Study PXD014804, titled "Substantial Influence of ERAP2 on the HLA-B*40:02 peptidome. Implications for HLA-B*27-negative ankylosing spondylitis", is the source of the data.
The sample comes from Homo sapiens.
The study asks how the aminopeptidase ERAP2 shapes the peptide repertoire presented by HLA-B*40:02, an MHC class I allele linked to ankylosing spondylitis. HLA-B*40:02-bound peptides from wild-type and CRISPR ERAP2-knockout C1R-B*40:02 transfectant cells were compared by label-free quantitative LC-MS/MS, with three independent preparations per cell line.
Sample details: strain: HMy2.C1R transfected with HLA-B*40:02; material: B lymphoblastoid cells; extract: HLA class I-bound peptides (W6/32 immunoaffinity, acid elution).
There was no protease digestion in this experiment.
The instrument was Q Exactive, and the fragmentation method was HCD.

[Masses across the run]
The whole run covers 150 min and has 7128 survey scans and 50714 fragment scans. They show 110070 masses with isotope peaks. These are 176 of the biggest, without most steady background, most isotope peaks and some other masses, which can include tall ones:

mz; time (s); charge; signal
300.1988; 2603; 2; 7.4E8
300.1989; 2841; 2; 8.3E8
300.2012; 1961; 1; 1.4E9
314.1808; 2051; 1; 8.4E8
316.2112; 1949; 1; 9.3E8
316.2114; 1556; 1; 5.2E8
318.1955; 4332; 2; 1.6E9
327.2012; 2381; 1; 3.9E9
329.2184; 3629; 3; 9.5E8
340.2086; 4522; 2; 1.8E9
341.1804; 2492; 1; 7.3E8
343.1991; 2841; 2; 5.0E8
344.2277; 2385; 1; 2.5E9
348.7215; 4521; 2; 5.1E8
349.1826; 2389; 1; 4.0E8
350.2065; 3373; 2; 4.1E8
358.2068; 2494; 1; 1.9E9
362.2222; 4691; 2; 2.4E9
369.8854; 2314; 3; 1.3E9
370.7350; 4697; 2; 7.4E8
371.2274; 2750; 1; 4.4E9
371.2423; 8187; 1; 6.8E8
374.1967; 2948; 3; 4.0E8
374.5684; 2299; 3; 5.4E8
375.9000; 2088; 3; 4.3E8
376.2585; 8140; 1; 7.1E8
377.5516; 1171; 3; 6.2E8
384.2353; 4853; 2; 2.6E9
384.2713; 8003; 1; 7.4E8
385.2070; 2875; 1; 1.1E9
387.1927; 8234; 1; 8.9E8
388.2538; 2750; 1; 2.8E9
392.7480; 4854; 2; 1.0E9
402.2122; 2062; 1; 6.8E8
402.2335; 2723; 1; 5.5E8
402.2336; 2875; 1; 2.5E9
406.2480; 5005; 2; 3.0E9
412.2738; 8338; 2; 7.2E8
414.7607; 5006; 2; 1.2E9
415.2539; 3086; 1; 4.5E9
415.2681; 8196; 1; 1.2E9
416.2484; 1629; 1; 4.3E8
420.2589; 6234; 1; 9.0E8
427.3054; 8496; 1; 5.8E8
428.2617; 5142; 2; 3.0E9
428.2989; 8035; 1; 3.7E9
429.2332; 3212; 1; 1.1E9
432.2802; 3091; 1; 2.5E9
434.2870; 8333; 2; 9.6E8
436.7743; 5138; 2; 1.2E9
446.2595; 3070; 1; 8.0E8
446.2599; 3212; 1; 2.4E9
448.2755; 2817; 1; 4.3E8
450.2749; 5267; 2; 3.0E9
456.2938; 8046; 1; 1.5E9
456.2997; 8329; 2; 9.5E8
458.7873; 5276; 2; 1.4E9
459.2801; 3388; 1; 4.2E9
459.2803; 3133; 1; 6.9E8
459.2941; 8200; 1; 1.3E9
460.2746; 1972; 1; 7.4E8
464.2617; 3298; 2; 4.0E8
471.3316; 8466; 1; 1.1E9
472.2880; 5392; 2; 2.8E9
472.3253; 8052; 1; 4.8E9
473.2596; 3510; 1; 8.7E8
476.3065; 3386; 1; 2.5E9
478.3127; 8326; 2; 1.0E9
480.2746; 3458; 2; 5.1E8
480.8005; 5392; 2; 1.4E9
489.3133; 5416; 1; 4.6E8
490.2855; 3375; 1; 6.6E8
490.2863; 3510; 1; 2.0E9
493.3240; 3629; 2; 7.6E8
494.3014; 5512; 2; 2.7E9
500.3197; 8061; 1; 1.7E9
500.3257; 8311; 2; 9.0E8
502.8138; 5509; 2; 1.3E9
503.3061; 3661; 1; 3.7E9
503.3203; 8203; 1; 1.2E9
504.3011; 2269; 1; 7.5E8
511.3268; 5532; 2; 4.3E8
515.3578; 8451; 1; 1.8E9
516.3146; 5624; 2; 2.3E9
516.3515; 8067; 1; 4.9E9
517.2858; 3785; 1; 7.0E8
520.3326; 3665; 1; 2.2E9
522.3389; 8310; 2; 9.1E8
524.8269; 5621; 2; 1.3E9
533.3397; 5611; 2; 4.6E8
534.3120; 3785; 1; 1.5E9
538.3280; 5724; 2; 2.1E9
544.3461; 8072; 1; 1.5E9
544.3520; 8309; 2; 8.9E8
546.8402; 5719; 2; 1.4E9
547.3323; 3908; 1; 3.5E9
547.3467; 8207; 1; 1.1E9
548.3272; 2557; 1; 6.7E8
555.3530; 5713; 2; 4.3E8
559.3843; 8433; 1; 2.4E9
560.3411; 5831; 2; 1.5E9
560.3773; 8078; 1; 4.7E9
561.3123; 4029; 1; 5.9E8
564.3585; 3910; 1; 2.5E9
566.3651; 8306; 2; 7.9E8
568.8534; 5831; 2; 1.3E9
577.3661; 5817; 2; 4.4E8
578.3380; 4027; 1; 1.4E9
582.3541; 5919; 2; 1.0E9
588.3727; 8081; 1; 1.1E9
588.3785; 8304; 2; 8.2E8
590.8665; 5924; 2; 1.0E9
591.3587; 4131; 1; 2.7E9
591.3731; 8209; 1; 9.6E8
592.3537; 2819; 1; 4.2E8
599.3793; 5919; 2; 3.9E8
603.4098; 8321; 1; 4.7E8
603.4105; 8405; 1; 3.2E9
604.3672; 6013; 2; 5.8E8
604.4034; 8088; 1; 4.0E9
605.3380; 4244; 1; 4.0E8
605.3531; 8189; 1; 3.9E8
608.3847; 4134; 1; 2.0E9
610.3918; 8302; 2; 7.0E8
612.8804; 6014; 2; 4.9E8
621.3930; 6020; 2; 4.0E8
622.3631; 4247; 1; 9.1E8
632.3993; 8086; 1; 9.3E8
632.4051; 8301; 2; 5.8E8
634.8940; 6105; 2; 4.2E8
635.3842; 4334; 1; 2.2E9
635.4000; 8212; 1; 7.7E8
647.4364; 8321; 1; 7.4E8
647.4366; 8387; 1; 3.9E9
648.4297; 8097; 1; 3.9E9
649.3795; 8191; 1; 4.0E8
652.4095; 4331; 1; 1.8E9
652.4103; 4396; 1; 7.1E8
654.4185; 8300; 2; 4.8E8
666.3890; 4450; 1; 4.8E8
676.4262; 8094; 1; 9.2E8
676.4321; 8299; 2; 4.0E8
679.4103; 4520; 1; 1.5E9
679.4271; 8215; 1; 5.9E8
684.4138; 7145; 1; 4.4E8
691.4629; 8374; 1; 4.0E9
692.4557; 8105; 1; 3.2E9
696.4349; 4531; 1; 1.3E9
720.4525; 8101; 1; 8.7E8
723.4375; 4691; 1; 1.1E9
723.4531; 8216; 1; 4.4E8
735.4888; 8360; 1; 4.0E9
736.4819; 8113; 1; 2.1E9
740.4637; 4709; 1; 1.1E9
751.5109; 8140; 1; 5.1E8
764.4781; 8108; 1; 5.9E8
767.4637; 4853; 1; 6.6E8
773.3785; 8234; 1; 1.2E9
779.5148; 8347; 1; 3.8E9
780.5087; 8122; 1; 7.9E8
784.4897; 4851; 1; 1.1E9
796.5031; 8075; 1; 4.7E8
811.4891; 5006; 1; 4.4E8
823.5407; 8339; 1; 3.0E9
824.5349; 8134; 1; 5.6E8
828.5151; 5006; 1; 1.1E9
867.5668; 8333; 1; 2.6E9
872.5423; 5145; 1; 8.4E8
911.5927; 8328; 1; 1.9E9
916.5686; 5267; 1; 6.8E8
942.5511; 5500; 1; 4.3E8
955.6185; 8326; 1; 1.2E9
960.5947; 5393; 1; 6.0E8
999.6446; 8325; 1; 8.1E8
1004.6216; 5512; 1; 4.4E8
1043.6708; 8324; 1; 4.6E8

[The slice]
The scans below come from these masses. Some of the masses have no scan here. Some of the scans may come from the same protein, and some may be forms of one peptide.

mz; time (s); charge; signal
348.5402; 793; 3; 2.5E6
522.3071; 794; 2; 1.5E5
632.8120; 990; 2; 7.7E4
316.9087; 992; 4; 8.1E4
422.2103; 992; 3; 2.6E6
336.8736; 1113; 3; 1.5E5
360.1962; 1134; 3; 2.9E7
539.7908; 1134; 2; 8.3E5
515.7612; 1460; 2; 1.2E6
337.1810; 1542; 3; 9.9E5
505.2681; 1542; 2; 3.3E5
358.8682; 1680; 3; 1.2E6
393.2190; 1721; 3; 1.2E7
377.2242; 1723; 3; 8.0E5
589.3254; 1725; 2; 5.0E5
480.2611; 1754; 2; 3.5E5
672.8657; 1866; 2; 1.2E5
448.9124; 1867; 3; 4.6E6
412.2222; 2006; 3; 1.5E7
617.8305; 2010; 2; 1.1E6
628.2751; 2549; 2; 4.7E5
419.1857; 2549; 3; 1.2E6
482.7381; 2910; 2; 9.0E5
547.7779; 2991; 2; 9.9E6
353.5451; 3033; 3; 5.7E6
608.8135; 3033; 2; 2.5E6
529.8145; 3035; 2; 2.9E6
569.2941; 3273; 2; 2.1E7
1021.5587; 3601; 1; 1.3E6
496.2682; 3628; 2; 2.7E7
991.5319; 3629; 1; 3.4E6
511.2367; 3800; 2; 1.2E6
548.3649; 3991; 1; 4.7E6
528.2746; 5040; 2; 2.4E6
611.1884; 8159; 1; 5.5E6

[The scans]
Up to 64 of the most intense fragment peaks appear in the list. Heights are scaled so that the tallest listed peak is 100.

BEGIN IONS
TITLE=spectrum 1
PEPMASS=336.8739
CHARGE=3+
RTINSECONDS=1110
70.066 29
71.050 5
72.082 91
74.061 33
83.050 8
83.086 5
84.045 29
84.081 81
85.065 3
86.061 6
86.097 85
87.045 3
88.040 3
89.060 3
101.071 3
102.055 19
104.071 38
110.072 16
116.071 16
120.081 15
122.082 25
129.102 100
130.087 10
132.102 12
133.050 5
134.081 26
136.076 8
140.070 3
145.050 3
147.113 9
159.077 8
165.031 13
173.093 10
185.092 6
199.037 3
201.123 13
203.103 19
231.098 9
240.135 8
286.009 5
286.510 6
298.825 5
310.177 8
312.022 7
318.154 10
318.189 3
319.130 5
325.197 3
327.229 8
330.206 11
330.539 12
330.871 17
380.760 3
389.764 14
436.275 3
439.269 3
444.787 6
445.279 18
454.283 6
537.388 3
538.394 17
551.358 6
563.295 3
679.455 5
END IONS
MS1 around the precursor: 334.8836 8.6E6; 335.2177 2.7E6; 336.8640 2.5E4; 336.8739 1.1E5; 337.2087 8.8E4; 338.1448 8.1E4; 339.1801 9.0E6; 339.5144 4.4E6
Peptide call: TEVKKIYK [99%]
Peaks accounted for: 129.10 = y1-H2O, 72.08 = imm(V), 86.10 = imm(L/I), 84.08 = imm(K-NH3), 74.06 = y1++, 84.05 = imm(E-H2O), 102.06 = imm(E), 203.10 = a2, 445.28 = y7-H2O++, 330.87 = prec-H2O+++, 389.76 = y6++, 130.09 = y1-NH3, 147.11 = y1, 231.10 = b2, 310.18 = y2, 136.08 = imm(Y), 551.36 = y4, 454.28 = y7++, 679.46 = y5

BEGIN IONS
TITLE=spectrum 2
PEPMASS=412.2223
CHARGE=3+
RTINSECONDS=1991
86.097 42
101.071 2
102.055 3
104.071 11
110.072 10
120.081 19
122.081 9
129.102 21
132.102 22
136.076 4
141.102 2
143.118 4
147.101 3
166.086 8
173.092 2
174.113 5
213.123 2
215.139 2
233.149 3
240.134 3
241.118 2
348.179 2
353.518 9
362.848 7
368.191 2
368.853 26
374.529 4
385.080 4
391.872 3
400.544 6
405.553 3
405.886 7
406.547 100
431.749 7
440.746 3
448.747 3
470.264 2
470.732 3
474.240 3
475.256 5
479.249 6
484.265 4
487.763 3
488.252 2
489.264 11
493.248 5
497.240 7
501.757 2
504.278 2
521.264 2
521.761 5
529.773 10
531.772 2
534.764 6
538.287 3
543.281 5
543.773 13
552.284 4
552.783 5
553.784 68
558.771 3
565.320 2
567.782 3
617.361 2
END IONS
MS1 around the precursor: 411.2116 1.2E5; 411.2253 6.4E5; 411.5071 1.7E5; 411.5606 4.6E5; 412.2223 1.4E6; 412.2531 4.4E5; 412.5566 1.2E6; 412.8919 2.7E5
Peptide call: KEDRGRPYTL [99%]
Peaks accounted for: 406.55 = prec-NH3+++, 553.78 = y9++, 86.10 = imm(L/I), 132.10 = y1, 543.77 = b9-NH3++, 489.26 = y8++, 431.75 = y7++, 552.78 = b9++ isotope, 493.25 = b8-NH3++, 475.26 = y4-H2O, 543.28 = b9-H2O++, 552.28 = b9++, 136.08 = imm(Y), 233.15 = y2, 102.06 = imm(E), 240.13 = b2-H2O, 215.14 = y2-H2O, 241.12 = b2-NH3, 501.76 = b8++

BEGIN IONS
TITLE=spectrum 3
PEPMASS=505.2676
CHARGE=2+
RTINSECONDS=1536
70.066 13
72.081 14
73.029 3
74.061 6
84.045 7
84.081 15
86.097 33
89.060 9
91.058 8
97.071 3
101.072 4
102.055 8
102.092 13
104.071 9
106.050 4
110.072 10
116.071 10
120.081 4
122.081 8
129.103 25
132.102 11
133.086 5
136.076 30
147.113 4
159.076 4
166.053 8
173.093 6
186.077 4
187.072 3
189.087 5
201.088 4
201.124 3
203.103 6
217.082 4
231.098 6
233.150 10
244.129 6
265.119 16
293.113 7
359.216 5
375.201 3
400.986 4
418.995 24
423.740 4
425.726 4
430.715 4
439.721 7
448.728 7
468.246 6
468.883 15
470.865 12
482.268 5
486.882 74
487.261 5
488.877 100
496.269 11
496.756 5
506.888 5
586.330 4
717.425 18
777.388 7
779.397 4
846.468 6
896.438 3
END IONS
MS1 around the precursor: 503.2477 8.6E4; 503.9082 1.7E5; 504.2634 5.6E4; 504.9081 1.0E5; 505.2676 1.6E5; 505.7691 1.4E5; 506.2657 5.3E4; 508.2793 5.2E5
Peptide call: YEKRAETL [90%]
Peaks accounted for: 86.10 = imm(L/I), 136.08 = imm(Y), 717.43 = y6, 265.12 = a2, 84.08 = imm(K-NH3), 132.10 = y1, 233.15 = y2, 102.06 = imm(E), 439.72 = b7++, 777.39 = b6, 293.11 = b2, 84.05 = imm(E-H2O), 846.47 = y7, 74.06 = imm(T), 359.22 = y6++, 496.76 = prec-NH3++, 423.74 = y7++, 430.72 = b7-H2O++

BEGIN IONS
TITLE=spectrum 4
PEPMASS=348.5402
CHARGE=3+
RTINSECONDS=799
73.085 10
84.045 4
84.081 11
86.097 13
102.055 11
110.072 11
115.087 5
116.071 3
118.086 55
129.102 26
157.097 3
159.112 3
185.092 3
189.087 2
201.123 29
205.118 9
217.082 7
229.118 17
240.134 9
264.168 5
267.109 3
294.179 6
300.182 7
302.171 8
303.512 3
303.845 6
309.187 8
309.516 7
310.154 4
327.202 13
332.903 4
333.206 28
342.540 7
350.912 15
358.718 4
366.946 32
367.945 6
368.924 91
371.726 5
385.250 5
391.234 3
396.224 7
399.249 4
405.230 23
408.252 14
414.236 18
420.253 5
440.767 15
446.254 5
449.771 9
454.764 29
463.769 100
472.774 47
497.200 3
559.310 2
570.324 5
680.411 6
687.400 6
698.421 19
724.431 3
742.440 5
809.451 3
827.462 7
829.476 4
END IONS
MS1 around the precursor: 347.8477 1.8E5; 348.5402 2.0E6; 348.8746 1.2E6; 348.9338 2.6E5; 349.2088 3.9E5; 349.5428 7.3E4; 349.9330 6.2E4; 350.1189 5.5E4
Peptide call: VEKKKEPSV [99%]
Peaks accounted for: 463.77 = b8++, 118.09 = y1, 472.77 = y8++, 201.12 = a2, 454.76 = b8-H2O++, 229.12 = b2, 408.25 = y7++, 84.08 = imm(K-NH3), 102.06 = imm(E), 205.12 = y2, 302.17 = y3, 342.54 = prec-H2O+++, 687.40 = y6, 420.25 = b7++, 742.44 = b6, 371.73 = b6++, 84.05 = imm(E-H2O), 399.25 = y7-H2O++, 724.43 = b6-H2O, 185.09 = int(PS), 157.10 = int(PS-CO), 559.31 = y5

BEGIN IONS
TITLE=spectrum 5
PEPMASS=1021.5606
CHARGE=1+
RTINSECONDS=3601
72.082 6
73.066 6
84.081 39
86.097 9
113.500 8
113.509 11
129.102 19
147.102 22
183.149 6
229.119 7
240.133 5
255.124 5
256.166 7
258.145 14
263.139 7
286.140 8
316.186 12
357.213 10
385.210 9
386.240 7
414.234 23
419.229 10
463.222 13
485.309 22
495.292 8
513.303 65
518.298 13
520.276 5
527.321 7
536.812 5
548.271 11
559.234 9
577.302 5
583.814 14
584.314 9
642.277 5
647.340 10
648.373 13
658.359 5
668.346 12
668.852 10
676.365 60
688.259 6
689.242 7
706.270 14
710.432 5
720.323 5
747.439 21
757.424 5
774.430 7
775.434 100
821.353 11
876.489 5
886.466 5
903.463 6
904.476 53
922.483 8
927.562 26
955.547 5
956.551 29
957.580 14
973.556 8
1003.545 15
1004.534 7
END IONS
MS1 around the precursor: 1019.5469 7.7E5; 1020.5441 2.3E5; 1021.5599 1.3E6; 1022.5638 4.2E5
Peptide call: KEGVVYVEV [98%]
Peaks accounted for: 775.43 = b7, 513.30 = b5, 676.37 = b6, 904.48 = b8, 84.08 = imm(K-NH3), 414.23 = b4, 485.31 = a5, 747.44 = a7, 1003.55 = prec-H2O, 258.15 = b2, 648.37 = a6, 419.23 = int(GVVY), 385.21 = int(EGVV), 495.29 = b5-H2O, 286.14 = int(EGV), 263.14 = int(VY), 1004.53 = prec-NH3, 229.12 = y2-H2O, 386.24 = a4, 256.17 = int(GVV), 72.08 = imm(V), 757.42 = b7-H2O, 658.36 = b6-H2O, 886.47 = b8-H2O

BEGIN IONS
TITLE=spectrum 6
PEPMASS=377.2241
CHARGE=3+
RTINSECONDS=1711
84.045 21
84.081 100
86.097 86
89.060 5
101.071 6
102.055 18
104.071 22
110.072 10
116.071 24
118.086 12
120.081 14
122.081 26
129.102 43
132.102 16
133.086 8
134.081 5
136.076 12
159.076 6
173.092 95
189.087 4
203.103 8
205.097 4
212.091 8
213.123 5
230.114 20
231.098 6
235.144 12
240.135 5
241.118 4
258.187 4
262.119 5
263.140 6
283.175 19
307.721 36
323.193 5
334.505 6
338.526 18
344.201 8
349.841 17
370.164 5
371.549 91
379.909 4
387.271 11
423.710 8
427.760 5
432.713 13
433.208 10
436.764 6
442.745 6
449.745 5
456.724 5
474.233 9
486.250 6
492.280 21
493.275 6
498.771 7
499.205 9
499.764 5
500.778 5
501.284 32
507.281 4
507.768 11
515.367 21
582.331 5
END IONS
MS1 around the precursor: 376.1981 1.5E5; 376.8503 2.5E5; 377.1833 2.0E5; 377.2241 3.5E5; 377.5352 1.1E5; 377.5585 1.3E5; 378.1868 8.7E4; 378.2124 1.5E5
Peptide call: KEEEVKRIV [99%]
Peaks accounted for: 84.08 = imm(K-NH3), 371.55 = prec-NH3+++, 86.10 = imm(L/I), 307.72 = y5++, 501.28 = y8++, 515.37 = y4, 492.28 = y8-H2O++, 84.05 = imm(E-H2O), 102.06 = imm(E), 118.09 = y1, 387.27 = y3, 499.21 = b4-NH3, 436.76 = y7++, 240.14 = b2-H2O, 427.76 = y7-H2O++, 370.16 = b3-NH3, 241.12 = b2-NH3, 258.19 = y4++

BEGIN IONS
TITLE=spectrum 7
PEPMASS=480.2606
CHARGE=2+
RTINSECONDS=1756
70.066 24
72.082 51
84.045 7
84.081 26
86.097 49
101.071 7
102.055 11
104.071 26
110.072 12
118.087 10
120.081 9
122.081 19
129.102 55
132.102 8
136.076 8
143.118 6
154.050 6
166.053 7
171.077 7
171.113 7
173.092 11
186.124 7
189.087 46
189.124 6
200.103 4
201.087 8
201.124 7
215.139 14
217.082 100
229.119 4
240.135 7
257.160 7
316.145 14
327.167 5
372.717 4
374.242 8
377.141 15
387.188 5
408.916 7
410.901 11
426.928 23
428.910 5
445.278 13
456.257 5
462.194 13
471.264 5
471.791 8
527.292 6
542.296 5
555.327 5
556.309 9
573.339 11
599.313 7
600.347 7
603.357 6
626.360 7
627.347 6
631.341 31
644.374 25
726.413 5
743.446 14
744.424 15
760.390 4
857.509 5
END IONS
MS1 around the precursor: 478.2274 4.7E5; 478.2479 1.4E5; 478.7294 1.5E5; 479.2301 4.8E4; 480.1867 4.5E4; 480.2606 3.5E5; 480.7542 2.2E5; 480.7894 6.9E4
Peptide call: SEVAQAGKAV [99%]
Peaks accounted for: 217.08 = b2, 72.08 = imm(V), 189.09 = a2, 84.08 = imm(K-NH3), 644.37 = y7, 743.45 = y8, 445.28 = y5, 573.34 = y6, 102.06 = imm(E), 118.09 = y1, 556.31 = y6-NH3, 374.24 = y4, 84.05 = imm(E-H2O), 257.16 = int(AGK), 101.07 = imm(Q), 171.11 = y2-H2O, 627.35 = y7-NH3, 189.12 = y2, 726.41 = y8-NH3, 387.19 = b4, 471.26 = prec-H2O++

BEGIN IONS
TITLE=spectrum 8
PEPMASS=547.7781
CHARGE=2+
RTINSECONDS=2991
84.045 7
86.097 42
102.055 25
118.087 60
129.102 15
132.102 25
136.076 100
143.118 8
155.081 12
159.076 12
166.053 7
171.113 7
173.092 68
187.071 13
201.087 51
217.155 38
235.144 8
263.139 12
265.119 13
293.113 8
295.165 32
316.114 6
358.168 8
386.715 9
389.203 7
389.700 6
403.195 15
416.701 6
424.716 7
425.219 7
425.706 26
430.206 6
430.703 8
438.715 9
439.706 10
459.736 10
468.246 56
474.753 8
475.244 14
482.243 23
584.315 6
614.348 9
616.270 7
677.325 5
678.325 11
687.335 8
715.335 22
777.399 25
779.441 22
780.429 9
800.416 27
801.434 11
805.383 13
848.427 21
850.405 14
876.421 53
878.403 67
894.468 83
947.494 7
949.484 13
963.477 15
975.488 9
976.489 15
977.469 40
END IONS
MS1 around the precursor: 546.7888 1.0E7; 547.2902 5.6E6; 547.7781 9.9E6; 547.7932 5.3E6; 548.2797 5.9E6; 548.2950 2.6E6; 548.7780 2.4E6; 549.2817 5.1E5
Peptide call: AEDGSRVYVV [99%]
Peaks accounted for: 136.08 = imm(Y), 894.47 = y8, 173.09 = a2, 878.40 = b8, 118.09 = y1, 201.09 = b2, 977.47 = b9, 217.16 = y2, 102.06 = imm(E), 779.44 = y7, 715.34 = b7, 850.41 = a8, 263.14 = int(VY), 439.71 = b8++, 430.70 = b8-H2O++, 235.14 = int(VY-CO), 358.17 = b7++, 616.27 = b6, 84.05 = imm(E-H2O), 316.11 = b3

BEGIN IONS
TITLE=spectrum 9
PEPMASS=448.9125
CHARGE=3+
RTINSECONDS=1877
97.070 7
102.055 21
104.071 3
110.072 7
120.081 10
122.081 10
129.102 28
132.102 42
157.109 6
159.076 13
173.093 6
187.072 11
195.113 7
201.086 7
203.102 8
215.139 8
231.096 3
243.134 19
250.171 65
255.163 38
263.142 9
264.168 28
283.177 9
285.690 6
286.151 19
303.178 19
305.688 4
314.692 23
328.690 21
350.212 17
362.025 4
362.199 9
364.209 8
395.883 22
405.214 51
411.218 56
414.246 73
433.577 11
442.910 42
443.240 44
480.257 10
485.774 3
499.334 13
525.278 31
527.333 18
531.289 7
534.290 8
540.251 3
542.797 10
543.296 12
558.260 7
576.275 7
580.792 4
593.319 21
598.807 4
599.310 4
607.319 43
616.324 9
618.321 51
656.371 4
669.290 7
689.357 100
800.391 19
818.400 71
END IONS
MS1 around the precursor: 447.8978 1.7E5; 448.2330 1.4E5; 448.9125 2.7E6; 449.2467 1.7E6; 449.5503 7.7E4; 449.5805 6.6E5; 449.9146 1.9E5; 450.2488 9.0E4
Peptide call: REKIEASRNEL [99%]
Peaks accounted for: 689.36 = y6, 414.25 = b3, 818.40 = y7, 618.32 = y5, 443.24 = prec-NH3+++, 607.32 = b10++, 442.91 = prec-H2O+++, 132.10 = y1, 255.16 = b4-H2O++, 264.17 = b4++, 102.06 = imm(E), 328.69 = b5++, 286.15 = b2, 243.13 = y2-H2O, 800.39 = y7-H2O, 527.33 = b4, 159.08 = int(AS), 499.33 = a4, 543.30 = b9++ isotope, 542.80 = b9++, 364.21 = b6++, 531.29 = y4, 201.09 = int(EA), 173.09 = int(EA-CO), 656.37 = b5, 599.31 = b10-NH3++ isotope, 598.81 = b10-NH3++, 485.77 = b8++

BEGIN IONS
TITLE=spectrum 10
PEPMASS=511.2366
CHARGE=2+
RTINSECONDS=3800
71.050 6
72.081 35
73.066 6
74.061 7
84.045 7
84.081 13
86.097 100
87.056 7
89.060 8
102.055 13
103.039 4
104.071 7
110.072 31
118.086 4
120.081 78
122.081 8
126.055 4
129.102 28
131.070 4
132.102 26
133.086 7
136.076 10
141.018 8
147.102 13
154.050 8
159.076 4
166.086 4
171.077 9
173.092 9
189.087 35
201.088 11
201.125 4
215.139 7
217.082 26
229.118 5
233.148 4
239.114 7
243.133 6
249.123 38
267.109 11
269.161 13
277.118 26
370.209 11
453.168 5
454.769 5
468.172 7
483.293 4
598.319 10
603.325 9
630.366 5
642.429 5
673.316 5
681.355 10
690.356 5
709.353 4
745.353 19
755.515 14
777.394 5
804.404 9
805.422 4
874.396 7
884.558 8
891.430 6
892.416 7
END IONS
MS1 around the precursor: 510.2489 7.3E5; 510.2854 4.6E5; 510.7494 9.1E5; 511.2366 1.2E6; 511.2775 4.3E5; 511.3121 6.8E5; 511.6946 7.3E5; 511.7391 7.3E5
Peptide call: FEM(ox)DITHL [99%]
Peaks accounted for: 86.10 = imm(L/I), 120.08 = imm(F), 249.12 = a2, 110.07 = imm(H), 132.10 = y1, 277.12 = b2, 745.35 = y6, 102.06 = imm(E), 269.16 = y2, 370.21 = y3, 598.32 = y5, 681.36 = y6-CH4SO, 74.06 = imm(T), 84.05 = imm(E-H2O), 215.14 = int(IT), 239.11 = int(TH), 874.40 = y7, 229.12 = int(DI), 483.29 = y4, 201.13 = int(DI-CO)

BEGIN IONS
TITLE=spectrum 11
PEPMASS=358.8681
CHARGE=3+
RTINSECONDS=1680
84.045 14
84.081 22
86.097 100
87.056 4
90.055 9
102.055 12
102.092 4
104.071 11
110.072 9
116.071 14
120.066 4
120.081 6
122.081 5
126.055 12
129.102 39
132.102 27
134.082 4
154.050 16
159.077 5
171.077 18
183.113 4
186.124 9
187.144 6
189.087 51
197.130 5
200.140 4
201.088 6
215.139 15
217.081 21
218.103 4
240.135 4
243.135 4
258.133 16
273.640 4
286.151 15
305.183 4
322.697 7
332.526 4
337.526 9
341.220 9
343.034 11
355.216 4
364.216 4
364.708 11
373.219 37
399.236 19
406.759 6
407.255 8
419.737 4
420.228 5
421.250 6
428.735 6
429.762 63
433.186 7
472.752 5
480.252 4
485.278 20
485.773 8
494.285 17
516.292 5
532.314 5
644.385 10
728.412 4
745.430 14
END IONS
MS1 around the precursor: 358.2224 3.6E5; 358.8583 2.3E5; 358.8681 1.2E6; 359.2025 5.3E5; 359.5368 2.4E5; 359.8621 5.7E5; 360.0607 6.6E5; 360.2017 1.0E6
Peptide call: SELTKRNNL [99%]
Peaks accounted for: 86.10 = imm(L/I), 429.76 = y7++, 189.09 = a2, 373.22 = y6++, 132.10 = y1, 84.08 = imm(K-NH3), 217.08 = b2, 485.28 = y8-H2O++, 494.29 = y8++, 215.14 = int(LT), 745.43 = y6, 84.05 = imm(E-H2O), 102.06 = imm(E), 364.71 = y6-NH3++, 644.39 = y5, 485.77 = y8-NH3++, 322.70 = y5++, 187.14 = int(LT-CO), 421.25 = y7-NH3++, 516.29 = y4, 197.13 = int(LT-H2O), 728.41 = y6-NH3, 364.22 = y6-H2O++, 243.14 = int(EL), 87.06 = imm(N)

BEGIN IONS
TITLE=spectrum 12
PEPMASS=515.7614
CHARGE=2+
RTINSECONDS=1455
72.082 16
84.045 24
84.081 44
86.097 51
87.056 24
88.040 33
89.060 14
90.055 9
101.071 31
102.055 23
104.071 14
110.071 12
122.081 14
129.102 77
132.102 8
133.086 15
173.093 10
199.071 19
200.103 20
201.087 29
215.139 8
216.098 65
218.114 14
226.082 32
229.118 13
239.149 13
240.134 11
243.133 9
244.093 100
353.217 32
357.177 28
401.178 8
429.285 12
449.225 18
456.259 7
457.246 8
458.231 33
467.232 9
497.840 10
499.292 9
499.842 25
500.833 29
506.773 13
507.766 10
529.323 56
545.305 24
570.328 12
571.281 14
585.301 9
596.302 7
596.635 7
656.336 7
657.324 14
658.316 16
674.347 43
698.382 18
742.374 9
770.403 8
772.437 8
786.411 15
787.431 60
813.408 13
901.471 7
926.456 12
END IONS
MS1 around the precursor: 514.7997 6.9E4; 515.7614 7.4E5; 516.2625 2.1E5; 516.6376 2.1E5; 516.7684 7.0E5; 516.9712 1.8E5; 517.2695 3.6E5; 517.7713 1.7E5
Peptide call: NEIEKQAQA [99%]
Peaks accounted for: 244.09 = b2, 216.10 = a2, 787.43 = y7, 86.10 = imm(L/I), 84.08 = imm(K-NH3), 674.35 = y6, 226.08 = b2-H2O, 101.07 = imm(Q), 201.09 = y2-NH3, 357.18 = b3, 545.31 = y5, 84.05 = imm(E-H2O), 87.06 = a1, 102.06 = imm(E), 200.10 = y2-H2O, 657.32 = y6-NH3, 218.11 = y2, 813.41 = b7, 499.29 = int(IEKQ), 742.37 = b6, 90.06 = y1, 770.40 = y7-NH3, 596.30 = b5-H2O, 456.26 = int(KQAQ), 656.34 = y6-H2O

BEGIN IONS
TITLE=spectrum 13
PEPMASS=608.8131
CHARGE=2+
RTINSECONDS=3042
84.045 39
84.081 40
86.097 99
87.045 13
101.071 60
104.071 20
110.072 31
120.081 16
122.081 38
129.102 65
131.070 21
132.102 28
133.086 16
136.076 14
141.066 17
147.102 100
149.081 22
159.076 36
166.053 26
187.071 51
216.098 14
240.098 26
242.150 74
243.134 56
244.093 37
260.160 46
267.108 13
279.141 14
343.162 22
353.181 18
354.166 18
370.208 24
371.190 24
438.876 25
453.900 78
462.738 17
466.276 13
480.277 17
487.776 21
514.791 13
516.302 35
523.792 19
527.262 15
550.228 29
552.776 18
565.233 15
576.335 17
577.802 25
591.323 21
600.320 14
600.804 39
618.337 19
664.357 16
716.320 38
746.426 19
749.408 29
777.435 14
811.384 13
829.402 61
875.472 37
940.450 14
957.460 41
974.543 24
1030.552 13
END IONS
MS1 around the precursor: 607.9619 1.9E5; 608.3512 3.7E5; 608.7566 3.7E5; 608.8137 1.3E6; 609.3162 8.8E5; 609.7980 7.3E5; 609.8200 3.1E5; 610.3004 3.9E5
Peptide call: GEDSKQALQQL [99%]
Peaks accounted for: 86.10 = imm(L/I), 242.15 = y2-H2O, 829.40 = b8, 101.07 = imm(Q), 243.13 = y2-NH3, 187.07 = b2, 260.16 = y2, 957.46 = b9, 84.08 = imm(K-NH3), 84.05 = imm(E-H2O), 716.32 = b7, 159.08 = a2, 132.10 = y1, 371.19 = y3-NH3, 370.21 = y3-H2O, 1030.55 = y9

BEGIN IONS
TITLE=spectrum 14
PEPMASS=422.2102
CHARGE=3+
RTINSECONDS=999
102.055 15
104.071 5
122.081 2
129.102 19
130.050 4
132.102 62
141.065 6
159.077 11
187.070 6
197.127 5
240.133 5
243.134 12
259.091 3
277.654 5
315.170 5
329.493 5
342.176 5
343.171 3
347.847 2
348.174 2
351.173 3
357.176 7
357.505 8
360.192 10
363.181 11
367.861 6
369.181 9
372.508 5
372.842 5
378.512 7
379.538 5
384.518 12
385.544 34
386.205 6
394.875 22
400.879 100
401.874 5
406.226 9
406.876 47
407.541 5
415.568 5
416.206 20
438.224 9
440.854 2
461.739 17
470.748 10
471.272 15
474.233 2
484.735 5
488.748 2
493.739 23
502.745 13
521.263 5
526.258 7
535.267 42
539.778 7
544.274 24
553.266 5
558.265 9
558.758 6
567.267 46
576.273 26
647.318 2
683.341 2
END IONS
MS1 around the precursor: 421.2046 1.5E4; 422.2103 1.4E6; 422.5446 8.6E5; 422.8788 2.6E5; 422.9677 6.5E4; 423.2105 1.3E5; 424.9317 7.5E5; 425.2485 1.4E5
Peptide call: GERKM(ox)EKEEL [99%]
Peaks accounted for: 400.88 = prec-CH4SO+++, 132.10 = y1, 567.27 = b9++, 493.74 = b8-H2O++, 416.21 = prec-H2O+++, 461.74 = y7++, 102.06 = imm(E), 471.27 = b4, 502.75 = b8++, 243.13 = y2-H2O, 159.08 = a2, 360.19 = y8+++, 558.27 = b9-H2O++, 438.22 = b7++, 539.78 = y8++, 187.07 = b2, 558.76 = b9-NH3++, 343.17 = b3, 647.32 = y5

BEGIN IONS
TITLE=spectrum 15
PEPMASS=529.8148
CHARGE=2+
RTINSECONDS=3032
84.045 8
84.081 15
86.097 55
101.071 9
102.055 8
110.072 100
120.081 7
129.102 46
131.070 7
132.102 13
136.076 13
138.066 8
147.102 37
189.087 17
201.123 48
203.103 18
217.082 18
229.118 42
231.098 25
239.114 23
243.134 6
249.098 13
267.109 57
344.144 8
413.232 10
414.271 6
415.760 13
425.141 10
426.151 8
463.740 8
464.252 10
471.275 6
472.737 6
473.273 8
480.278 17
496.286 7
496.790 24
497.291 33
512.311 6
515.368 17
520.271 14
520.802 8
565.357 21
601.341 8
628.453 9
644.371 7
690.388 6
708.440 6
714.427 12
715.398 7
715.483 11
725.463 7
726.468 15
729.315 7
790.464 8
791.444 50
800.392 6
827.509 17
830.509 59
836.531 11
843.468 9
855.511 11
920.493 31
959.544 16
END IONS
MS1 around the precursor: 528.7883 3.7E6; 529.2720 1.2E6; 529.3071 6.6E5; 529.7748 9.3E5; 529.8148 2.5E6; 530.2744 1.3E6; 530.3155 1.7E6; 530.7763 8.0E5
Peptide call: VEDSIVRKL [99%]
Peaks accounted for: 830.51 = y7, 86.10 = imm(L/I), 201.12 = a2, 229.12 = b2, 480.28 = y8++, 515.37 = y4, 959.54 = y8, 84.08 = imm(K-NH3), 132.10 = y1, 415.76 = y7++, 715.48 = y6, 628.45 = y5, 520.80 = prec-H2O++, 344.14 = b3, 84.05 = imm(E-H2O), 102.06 = imm(E), 471.28 = y8-H2O++

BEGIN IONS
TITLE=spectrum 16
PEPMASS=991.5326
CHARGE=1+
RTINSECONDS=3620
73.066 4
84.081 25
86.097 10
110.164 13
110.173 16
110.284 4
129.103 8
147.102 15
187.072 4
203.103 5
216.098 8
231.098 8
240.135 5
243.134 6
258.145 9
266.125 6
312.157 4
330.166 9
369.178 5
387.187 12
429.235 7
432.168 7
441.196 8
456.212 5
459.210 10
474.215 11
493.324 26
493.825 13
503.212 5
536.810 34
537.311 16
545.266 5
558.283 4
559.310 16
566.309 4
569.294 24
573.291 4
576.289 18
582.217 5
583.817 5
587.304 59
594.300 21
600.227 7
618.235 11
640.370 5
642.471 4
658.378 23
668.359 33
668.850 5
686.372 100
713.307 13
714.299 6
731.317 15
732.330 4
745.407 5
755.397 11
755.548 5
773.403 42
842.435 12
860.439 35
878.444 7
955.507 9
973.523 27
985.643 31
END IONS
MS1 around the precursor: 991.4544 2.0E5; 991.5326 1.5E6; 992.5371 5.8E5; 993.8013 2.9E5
Peptide call: KEESIVSSL [99%]
Peaks accounted for: 686.37 = b6, 587.30 = b5, 773.40 = b7, 860.44 = b8, 668.36 = b6-H2O, 973.52 = prec-H2O, 84.08 = imm(K-NH3), 569.29 = b5-H2O, 658.38 = a6, 559.31 = a5, 387.19 = b3, 755.40 = b7-H2O, 474.22 = b4, 86.10 = imm(L/I), 459.21 = int(EESI), 258.15 = b2, 330.17 = int(ESI), 429.24 = int(ESIV), 456.21 = b4-H2O, 745.41 = a7, 312.16 = int(ESI-H2O)

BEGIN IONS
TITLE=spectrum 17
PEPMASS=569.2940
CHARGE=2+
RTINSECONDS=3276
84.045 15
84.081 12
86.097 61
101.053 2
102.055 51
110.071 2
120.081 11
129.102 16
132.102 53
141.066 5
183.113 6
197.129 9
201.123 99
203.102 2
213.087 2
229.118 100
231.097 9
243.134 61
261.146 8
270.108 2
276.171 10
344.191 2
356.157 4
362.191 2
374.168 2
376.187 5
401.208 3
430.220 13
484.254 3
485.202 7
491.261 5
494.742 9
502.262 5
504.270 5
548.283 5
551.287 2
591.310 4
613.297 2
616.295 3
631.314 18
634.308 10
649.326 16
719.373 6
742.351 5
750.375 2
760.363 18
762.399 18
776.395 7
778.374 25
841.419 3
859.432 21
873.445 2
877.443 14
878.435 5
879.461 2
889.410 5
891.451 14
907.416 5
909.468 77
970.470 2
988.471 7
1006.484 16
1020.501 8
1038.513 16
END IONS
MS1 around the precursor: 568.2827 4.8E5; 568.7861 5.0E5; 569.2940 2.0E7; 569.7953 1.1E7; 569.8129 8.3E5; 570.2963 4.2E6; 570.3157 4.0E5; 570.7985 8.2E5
Peptide call: VEFKSGAGTEL [99%]
Peaks accounted for: 229.12 = b2, 201.12 = a2, 909.47 = y9, 243.13 = y2-H2O, 86.10 = imm(L/I), 132.10 = y1, 102.06 = imm(E), 859.43 = b9-H2O, 631.31 = b6-NH3, 762.40 = y8, 1006.48 = b10, 1038.51 = y10, 84.05 = imm(E-H2O), 877.44 = b9, 891.45 = y9-H2O, 430.22 = b9-H2O++, 84.08 = imm(K-NH3), 120.08 = imm(F), 634.31 = y7, 276.17 = int(FK), 231.10 = int(TE), 494.74 = b10-H2O++, 261.15 = y2, 1020.50 = y10-H2O, 776.40 = b8, 988.47 = b10-H2O, 719.37 = b7, 376.19 = b3, 591.31 = b5, 616.30 = y7-H2O, 401.21 = y4-H2O, 213.09 = int(TE-H2O), 362.19 = y3, 203.10 = int(TE-CO), 344.19 = int(KSGA)

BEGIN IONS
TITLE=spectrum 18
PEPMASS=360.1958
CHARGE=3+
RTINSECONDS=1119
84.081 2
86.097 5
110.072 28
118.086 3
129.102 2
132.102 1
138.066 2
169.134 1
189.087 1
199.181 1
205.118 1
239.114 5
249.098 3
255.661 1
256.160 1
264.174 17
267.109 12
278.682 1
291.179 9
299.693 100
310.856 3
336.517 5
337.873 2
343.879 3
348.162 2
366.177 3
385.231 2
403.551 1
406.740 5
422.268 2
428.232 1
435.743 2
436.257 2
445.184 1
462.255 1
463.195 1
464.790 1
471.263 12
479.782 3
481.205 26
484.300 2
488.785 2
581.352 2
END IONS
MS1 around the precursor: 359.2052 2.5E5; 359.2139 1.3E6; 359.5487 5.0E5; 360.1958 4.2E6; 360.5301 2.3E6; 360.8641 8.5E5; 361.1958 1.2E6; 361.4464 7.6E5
Peptide call: HEVDPVRRA [99%]
Peaks accounted for: 299.69 = y5++, 110.07 = imm(H), 481.21 = b4, 267.11 = b2, 471.26 = y8++, 291.18 = y5-NH3++, 239.11 = a2, 406.74 = y7++, 249.10 = b2-H2O, 366.18 = b3, 484.30 = y4-NH3, 385.23 = y3-NH3, 581.35 = y5-NH3, 462.26 = y8-H2O++, 463.20 = b4-H2O

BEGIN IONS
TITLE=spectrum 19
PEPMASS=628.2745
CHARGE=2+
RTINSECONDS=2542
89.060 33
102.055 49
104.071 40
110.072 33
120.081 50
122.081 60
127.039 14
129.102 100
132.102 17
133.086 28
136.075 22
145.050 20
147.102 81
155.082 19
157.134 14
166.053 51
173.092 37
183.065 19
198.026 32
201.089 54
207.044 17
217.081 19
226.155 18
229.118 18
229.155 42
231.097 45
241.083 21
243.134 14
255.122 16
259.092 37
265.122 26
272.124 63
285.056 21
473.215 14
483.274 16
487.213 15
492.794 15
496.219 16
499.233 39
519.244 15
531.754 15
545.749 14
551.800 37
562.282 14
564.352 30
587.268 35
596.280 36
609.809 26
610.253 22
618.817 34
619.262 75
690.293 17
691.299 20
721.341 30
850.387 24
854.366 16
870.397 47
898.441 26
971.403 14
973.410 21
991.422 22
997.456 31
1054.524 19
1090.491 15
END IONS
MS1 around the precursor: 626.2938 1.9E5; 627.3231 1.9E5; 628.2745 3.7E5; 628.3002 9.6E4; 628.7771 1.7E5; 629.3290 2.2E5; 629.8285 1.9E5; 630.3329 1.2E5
Peptide call: EEFEYRHVM(ox) [98%]
Peaks accounted for: 619.26 = prec-H2O++, 166.05 = y1, 120.08 = imm(F), 102.06 = a1, 231.10 = a2, 499.23 = y7++, 259.09 = b2, 596.28 = int(FEYR), 110.07 = imm(H), 997.46 = y7, 721.34 = y5, 265.12 = y2, 850.39 = y6, 991.42 = b7, 136.08 = imm(Y), 241.08 = b2-H2O, 973.41 = b7-H2O, 496.22 = b7++, 854.37 = b6, 1090.49 = b8, 487.21 = b7-H2O++, 545.75 = b8++

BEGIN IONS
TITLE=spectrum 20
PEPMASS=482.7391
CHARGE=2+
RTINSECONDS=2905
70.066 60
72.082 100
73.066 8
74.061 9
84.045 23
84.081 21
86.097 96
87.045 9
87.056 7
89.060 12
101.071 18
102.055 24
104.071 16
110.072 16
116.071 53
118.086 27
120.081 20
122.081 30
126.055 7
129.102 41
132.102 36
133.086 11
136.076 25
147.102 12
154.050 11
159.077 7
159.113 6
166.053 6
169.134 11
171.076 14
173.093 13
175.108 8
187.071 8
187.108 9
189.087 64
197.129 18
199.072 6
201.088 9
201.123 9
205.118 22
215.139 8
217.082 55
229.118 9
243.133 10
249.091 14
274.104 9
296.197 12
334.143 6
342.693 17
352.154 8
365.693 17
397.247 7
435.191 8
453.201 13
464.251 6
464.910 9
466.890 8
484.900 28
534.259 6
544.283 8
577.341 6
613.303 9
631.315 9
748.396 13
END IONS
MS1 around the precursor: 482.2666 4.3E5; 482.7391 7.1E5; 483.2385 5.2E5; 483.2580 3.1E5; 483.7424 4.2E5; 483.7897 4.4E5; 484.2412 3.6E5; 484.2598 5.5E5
Peptide call: SEPVVTM(ox)SV [99%]
Peaks accounted for: 72.08 = imm(V), 189.09 = a2, 70.07 = imm(P), 217.08 = b2, 118.09 = y1, 102.06 = imm(E), 84.05 = imm(E-H2O), 205.12 = y2, 748.40 = y7, 453.20 = y4, 296.20 = int(PVV), 74.06 = imm(T), 187.11 = y2-H2O, 631.32 = int(PVVTM(ox)S), 435.19 = y4-H2O, 544.28 = int(PVVTM(ox)), 352.15 = y3, 397.25 = int(PVVT), 334.14 = y3-H2O, 534.26 = y5-H2O, 199.07 = b2-H2O

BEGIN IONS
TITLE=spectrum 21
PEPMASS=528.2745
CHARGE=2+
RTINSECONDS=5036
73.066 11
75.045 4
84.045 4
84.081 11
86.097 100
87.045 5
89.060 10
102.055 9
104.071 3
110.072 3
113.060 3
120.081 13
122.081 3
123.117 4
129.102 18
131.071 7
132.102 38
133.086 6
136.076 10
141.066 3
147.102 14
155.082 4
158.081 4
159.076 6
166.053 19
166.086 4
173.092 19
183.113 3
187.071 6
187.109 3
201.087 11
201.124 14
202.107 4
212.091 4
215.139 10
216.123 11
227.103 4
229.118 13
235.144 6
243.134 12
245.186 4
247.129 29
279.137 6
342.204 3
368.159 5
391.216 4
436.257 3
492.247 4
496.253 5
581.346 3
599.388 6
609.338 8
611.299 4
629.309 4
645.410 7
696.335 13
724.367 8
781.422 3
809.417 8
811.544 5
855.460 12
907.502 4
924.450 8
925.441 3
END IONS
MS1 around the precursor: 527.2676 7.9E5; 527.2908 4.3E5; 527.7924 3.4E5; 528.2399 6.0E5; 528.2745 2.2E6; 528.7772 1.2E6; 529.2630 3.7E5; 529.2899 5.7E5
Peptide call: AEKYGFIDL [99%]
Peaks accounted for: 86.10 = imm(L/I), 132.10 = y1, 247.13 = y2, 173.09 = a2, 120.08 = imm(F), 229.12 = y2-H2O, 696.34 = b6, 855.46 = y7, 84.08 = imm(K-NH3), 201.09 = b2, 136.08 = imm(Y), 102.06 = imm(E), 924.45 = b8, 809.42 = b7, 368.16 = int(YGF), 496.25 = int(KYGF), 492.25 = b4, 84.05 = imm(E-H2O), 781.42 = a7, 342.20 = y3-H2O

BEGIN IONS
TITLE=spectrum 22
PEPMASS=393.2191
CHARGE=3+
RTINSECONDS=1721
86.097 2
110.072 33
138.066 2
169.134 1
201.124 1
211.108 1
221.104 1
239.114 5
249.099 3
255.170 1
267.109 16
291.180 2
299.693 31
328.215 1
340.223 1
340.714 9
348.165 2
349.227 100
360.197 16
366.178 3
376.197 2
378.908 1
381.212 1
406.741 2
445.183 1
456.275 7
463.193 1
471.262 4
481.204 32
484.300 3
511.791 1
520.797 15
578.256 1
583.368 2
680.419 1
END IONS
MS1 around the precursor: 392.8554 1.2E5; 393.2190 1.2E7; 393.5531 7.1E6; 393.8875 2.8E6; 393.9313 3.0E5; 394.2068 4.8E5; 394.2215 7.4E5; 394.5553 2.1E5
Against scan 18, the neutral mass is about 99.07 Da heavier. Recurring here: that scan's b2, b3 and b4. Moved by the same mass, divided by the ion's charge: scan 18's y5++ to 349.23 (y6++ here), y7++ to 456.28 (y8++ here), y8++ to 520.80 (y9++ here).
Peptide call: HEVDPVRRAV [99%]
Peaks accounted for: 349.23 = y6++, 110.07 = imm(H), 481.20 = b4, 267.11 = b2, 520.80 = y9++, 340.71 = y6-NH3++, 456.28 = y8++, 239.11 = a2, 249.10 = b2-H2O, 484.30 = y4-NH3, 366.18 = b3, 348.17 = b3-H2O, 583.37 = y5-NH3, 406.74 = y7++, 511.79 = y9-H2O++, 463.19 = b4-H2O, 680.42 = y6-NH3, 578.26 = b5

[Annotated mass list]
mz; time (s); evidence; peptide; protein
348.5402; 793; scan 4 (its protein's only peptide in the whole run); VEKKKEPSV; HDGFL2 (rests on one peptide)
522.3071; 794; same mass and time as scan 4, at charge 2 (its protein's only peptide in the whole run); VEKKKEPSV; HDGFL2 (rests on one peptide)
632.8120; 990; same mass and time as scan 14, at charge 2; GERKM(ox)EKEEL; ANAPC5
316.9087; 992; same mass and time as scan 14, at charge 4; GERKM(ox)EKEEL; ANAPC5
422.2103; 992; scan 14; GERKM(ox)EKEEL; ANAPC5
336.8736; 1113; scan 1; TEVKKIYK; TPRKB
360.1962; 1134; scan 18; HEVDPVRRA; CCND2
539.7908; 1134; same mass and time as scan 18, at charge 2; HEVDPVRRA; CCND2
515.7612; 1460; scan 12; NEIEKQAQA; ARFGAP3
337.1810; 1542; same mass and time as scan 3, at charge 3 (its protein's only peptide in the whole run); YEKRAETL; IFT74 (rests on one peptide)
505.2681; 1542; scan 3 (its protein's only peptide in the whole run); YEKRAETL; IFT74 (rests on one peptide)
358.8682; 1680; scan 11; SELTKRNNL; SIRPB1
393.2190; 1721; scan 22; HEVDPVRRAV; CCND2
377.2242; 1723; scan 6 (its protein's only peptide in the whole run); KEEEVKRIV; MTMR12 (rests on one peptide)
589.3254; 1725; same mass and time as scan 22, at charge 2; HEVDPVRRAV; CCND2
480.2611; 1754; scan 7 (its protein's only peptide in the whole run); SEVAQAGKAV; TRIM33 (rests on one peptide)
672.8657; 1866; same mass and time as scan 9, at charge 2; REKIEASRNEL; ARL8B
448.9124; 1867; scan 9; REKIEASRNEL; ARL8B
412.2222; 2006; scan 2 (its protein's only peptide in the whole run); KEDRGRPYTL; SPOUT1 (rests on one peptide)
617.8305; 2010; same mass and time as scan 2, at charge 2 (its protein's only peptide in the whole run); KEDRGRPYTL; SPOUT1 (rests on one peptide)
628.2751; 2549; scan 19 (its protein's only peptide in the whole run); EEFEYRHVM(ox); CKS1B (rests on one peptide)
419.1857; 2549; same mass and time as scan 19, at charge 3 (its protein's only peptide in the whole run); EEFEYRHVM(ox); CKS1B (rests on one peptide)
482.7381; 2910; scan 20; SEPVVTM(ox)SV; SON
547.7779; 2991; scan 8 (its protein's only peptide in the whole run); AEDGSRVYVV; TRABD (rests on one peptide)
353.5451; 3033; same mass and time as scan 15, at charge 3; VEDSIVRKL; CUL5
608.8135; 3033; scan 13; GEDSKQALQQL; CGN
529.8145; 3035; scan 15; VEDSIVRKL; CUL5
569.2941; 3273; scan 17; VEFKSGAGTEL; SIRPB1 (or a close relative)
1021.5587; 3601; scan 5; KEGVVYVEV; ADA
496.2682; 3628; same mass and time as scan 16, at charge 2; KEESIVSSL; ARFGAP3
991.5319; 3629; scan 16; KEESIVSSL; ARFGAP3
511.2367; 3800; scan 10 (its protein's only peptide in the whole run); FEM(ox)DITHL; DNAJB11 (rests on one peptide)
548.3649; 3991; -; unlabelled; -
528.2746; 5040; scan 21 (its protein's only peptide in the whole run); AEKYGFIDL; DPP9 (rests on one peptide)
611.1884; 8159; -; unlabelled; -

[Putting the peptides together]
- Scans 11 and 17: 2 peptides of Signal-regulatory protein beta-1 (SIRPB1, O00241). These scans cover residues 93-101 and 131-141 of its 398 residues. 1 of the peptides could also come from a close relative.
- Scans 12 and 16: 2 peptides of ADP-ribosylation factor GTPase-activating protein 3 (ARFGAP3, Q9NP61). These scans cover residues 243-251 and 267-275 of its 516 residues.
- Scans 18 and 22: 2 peptides of G1/S-specific cyclin-D2 (CCND2, P30279). These scans cover residues 6-15 of its 289 residues.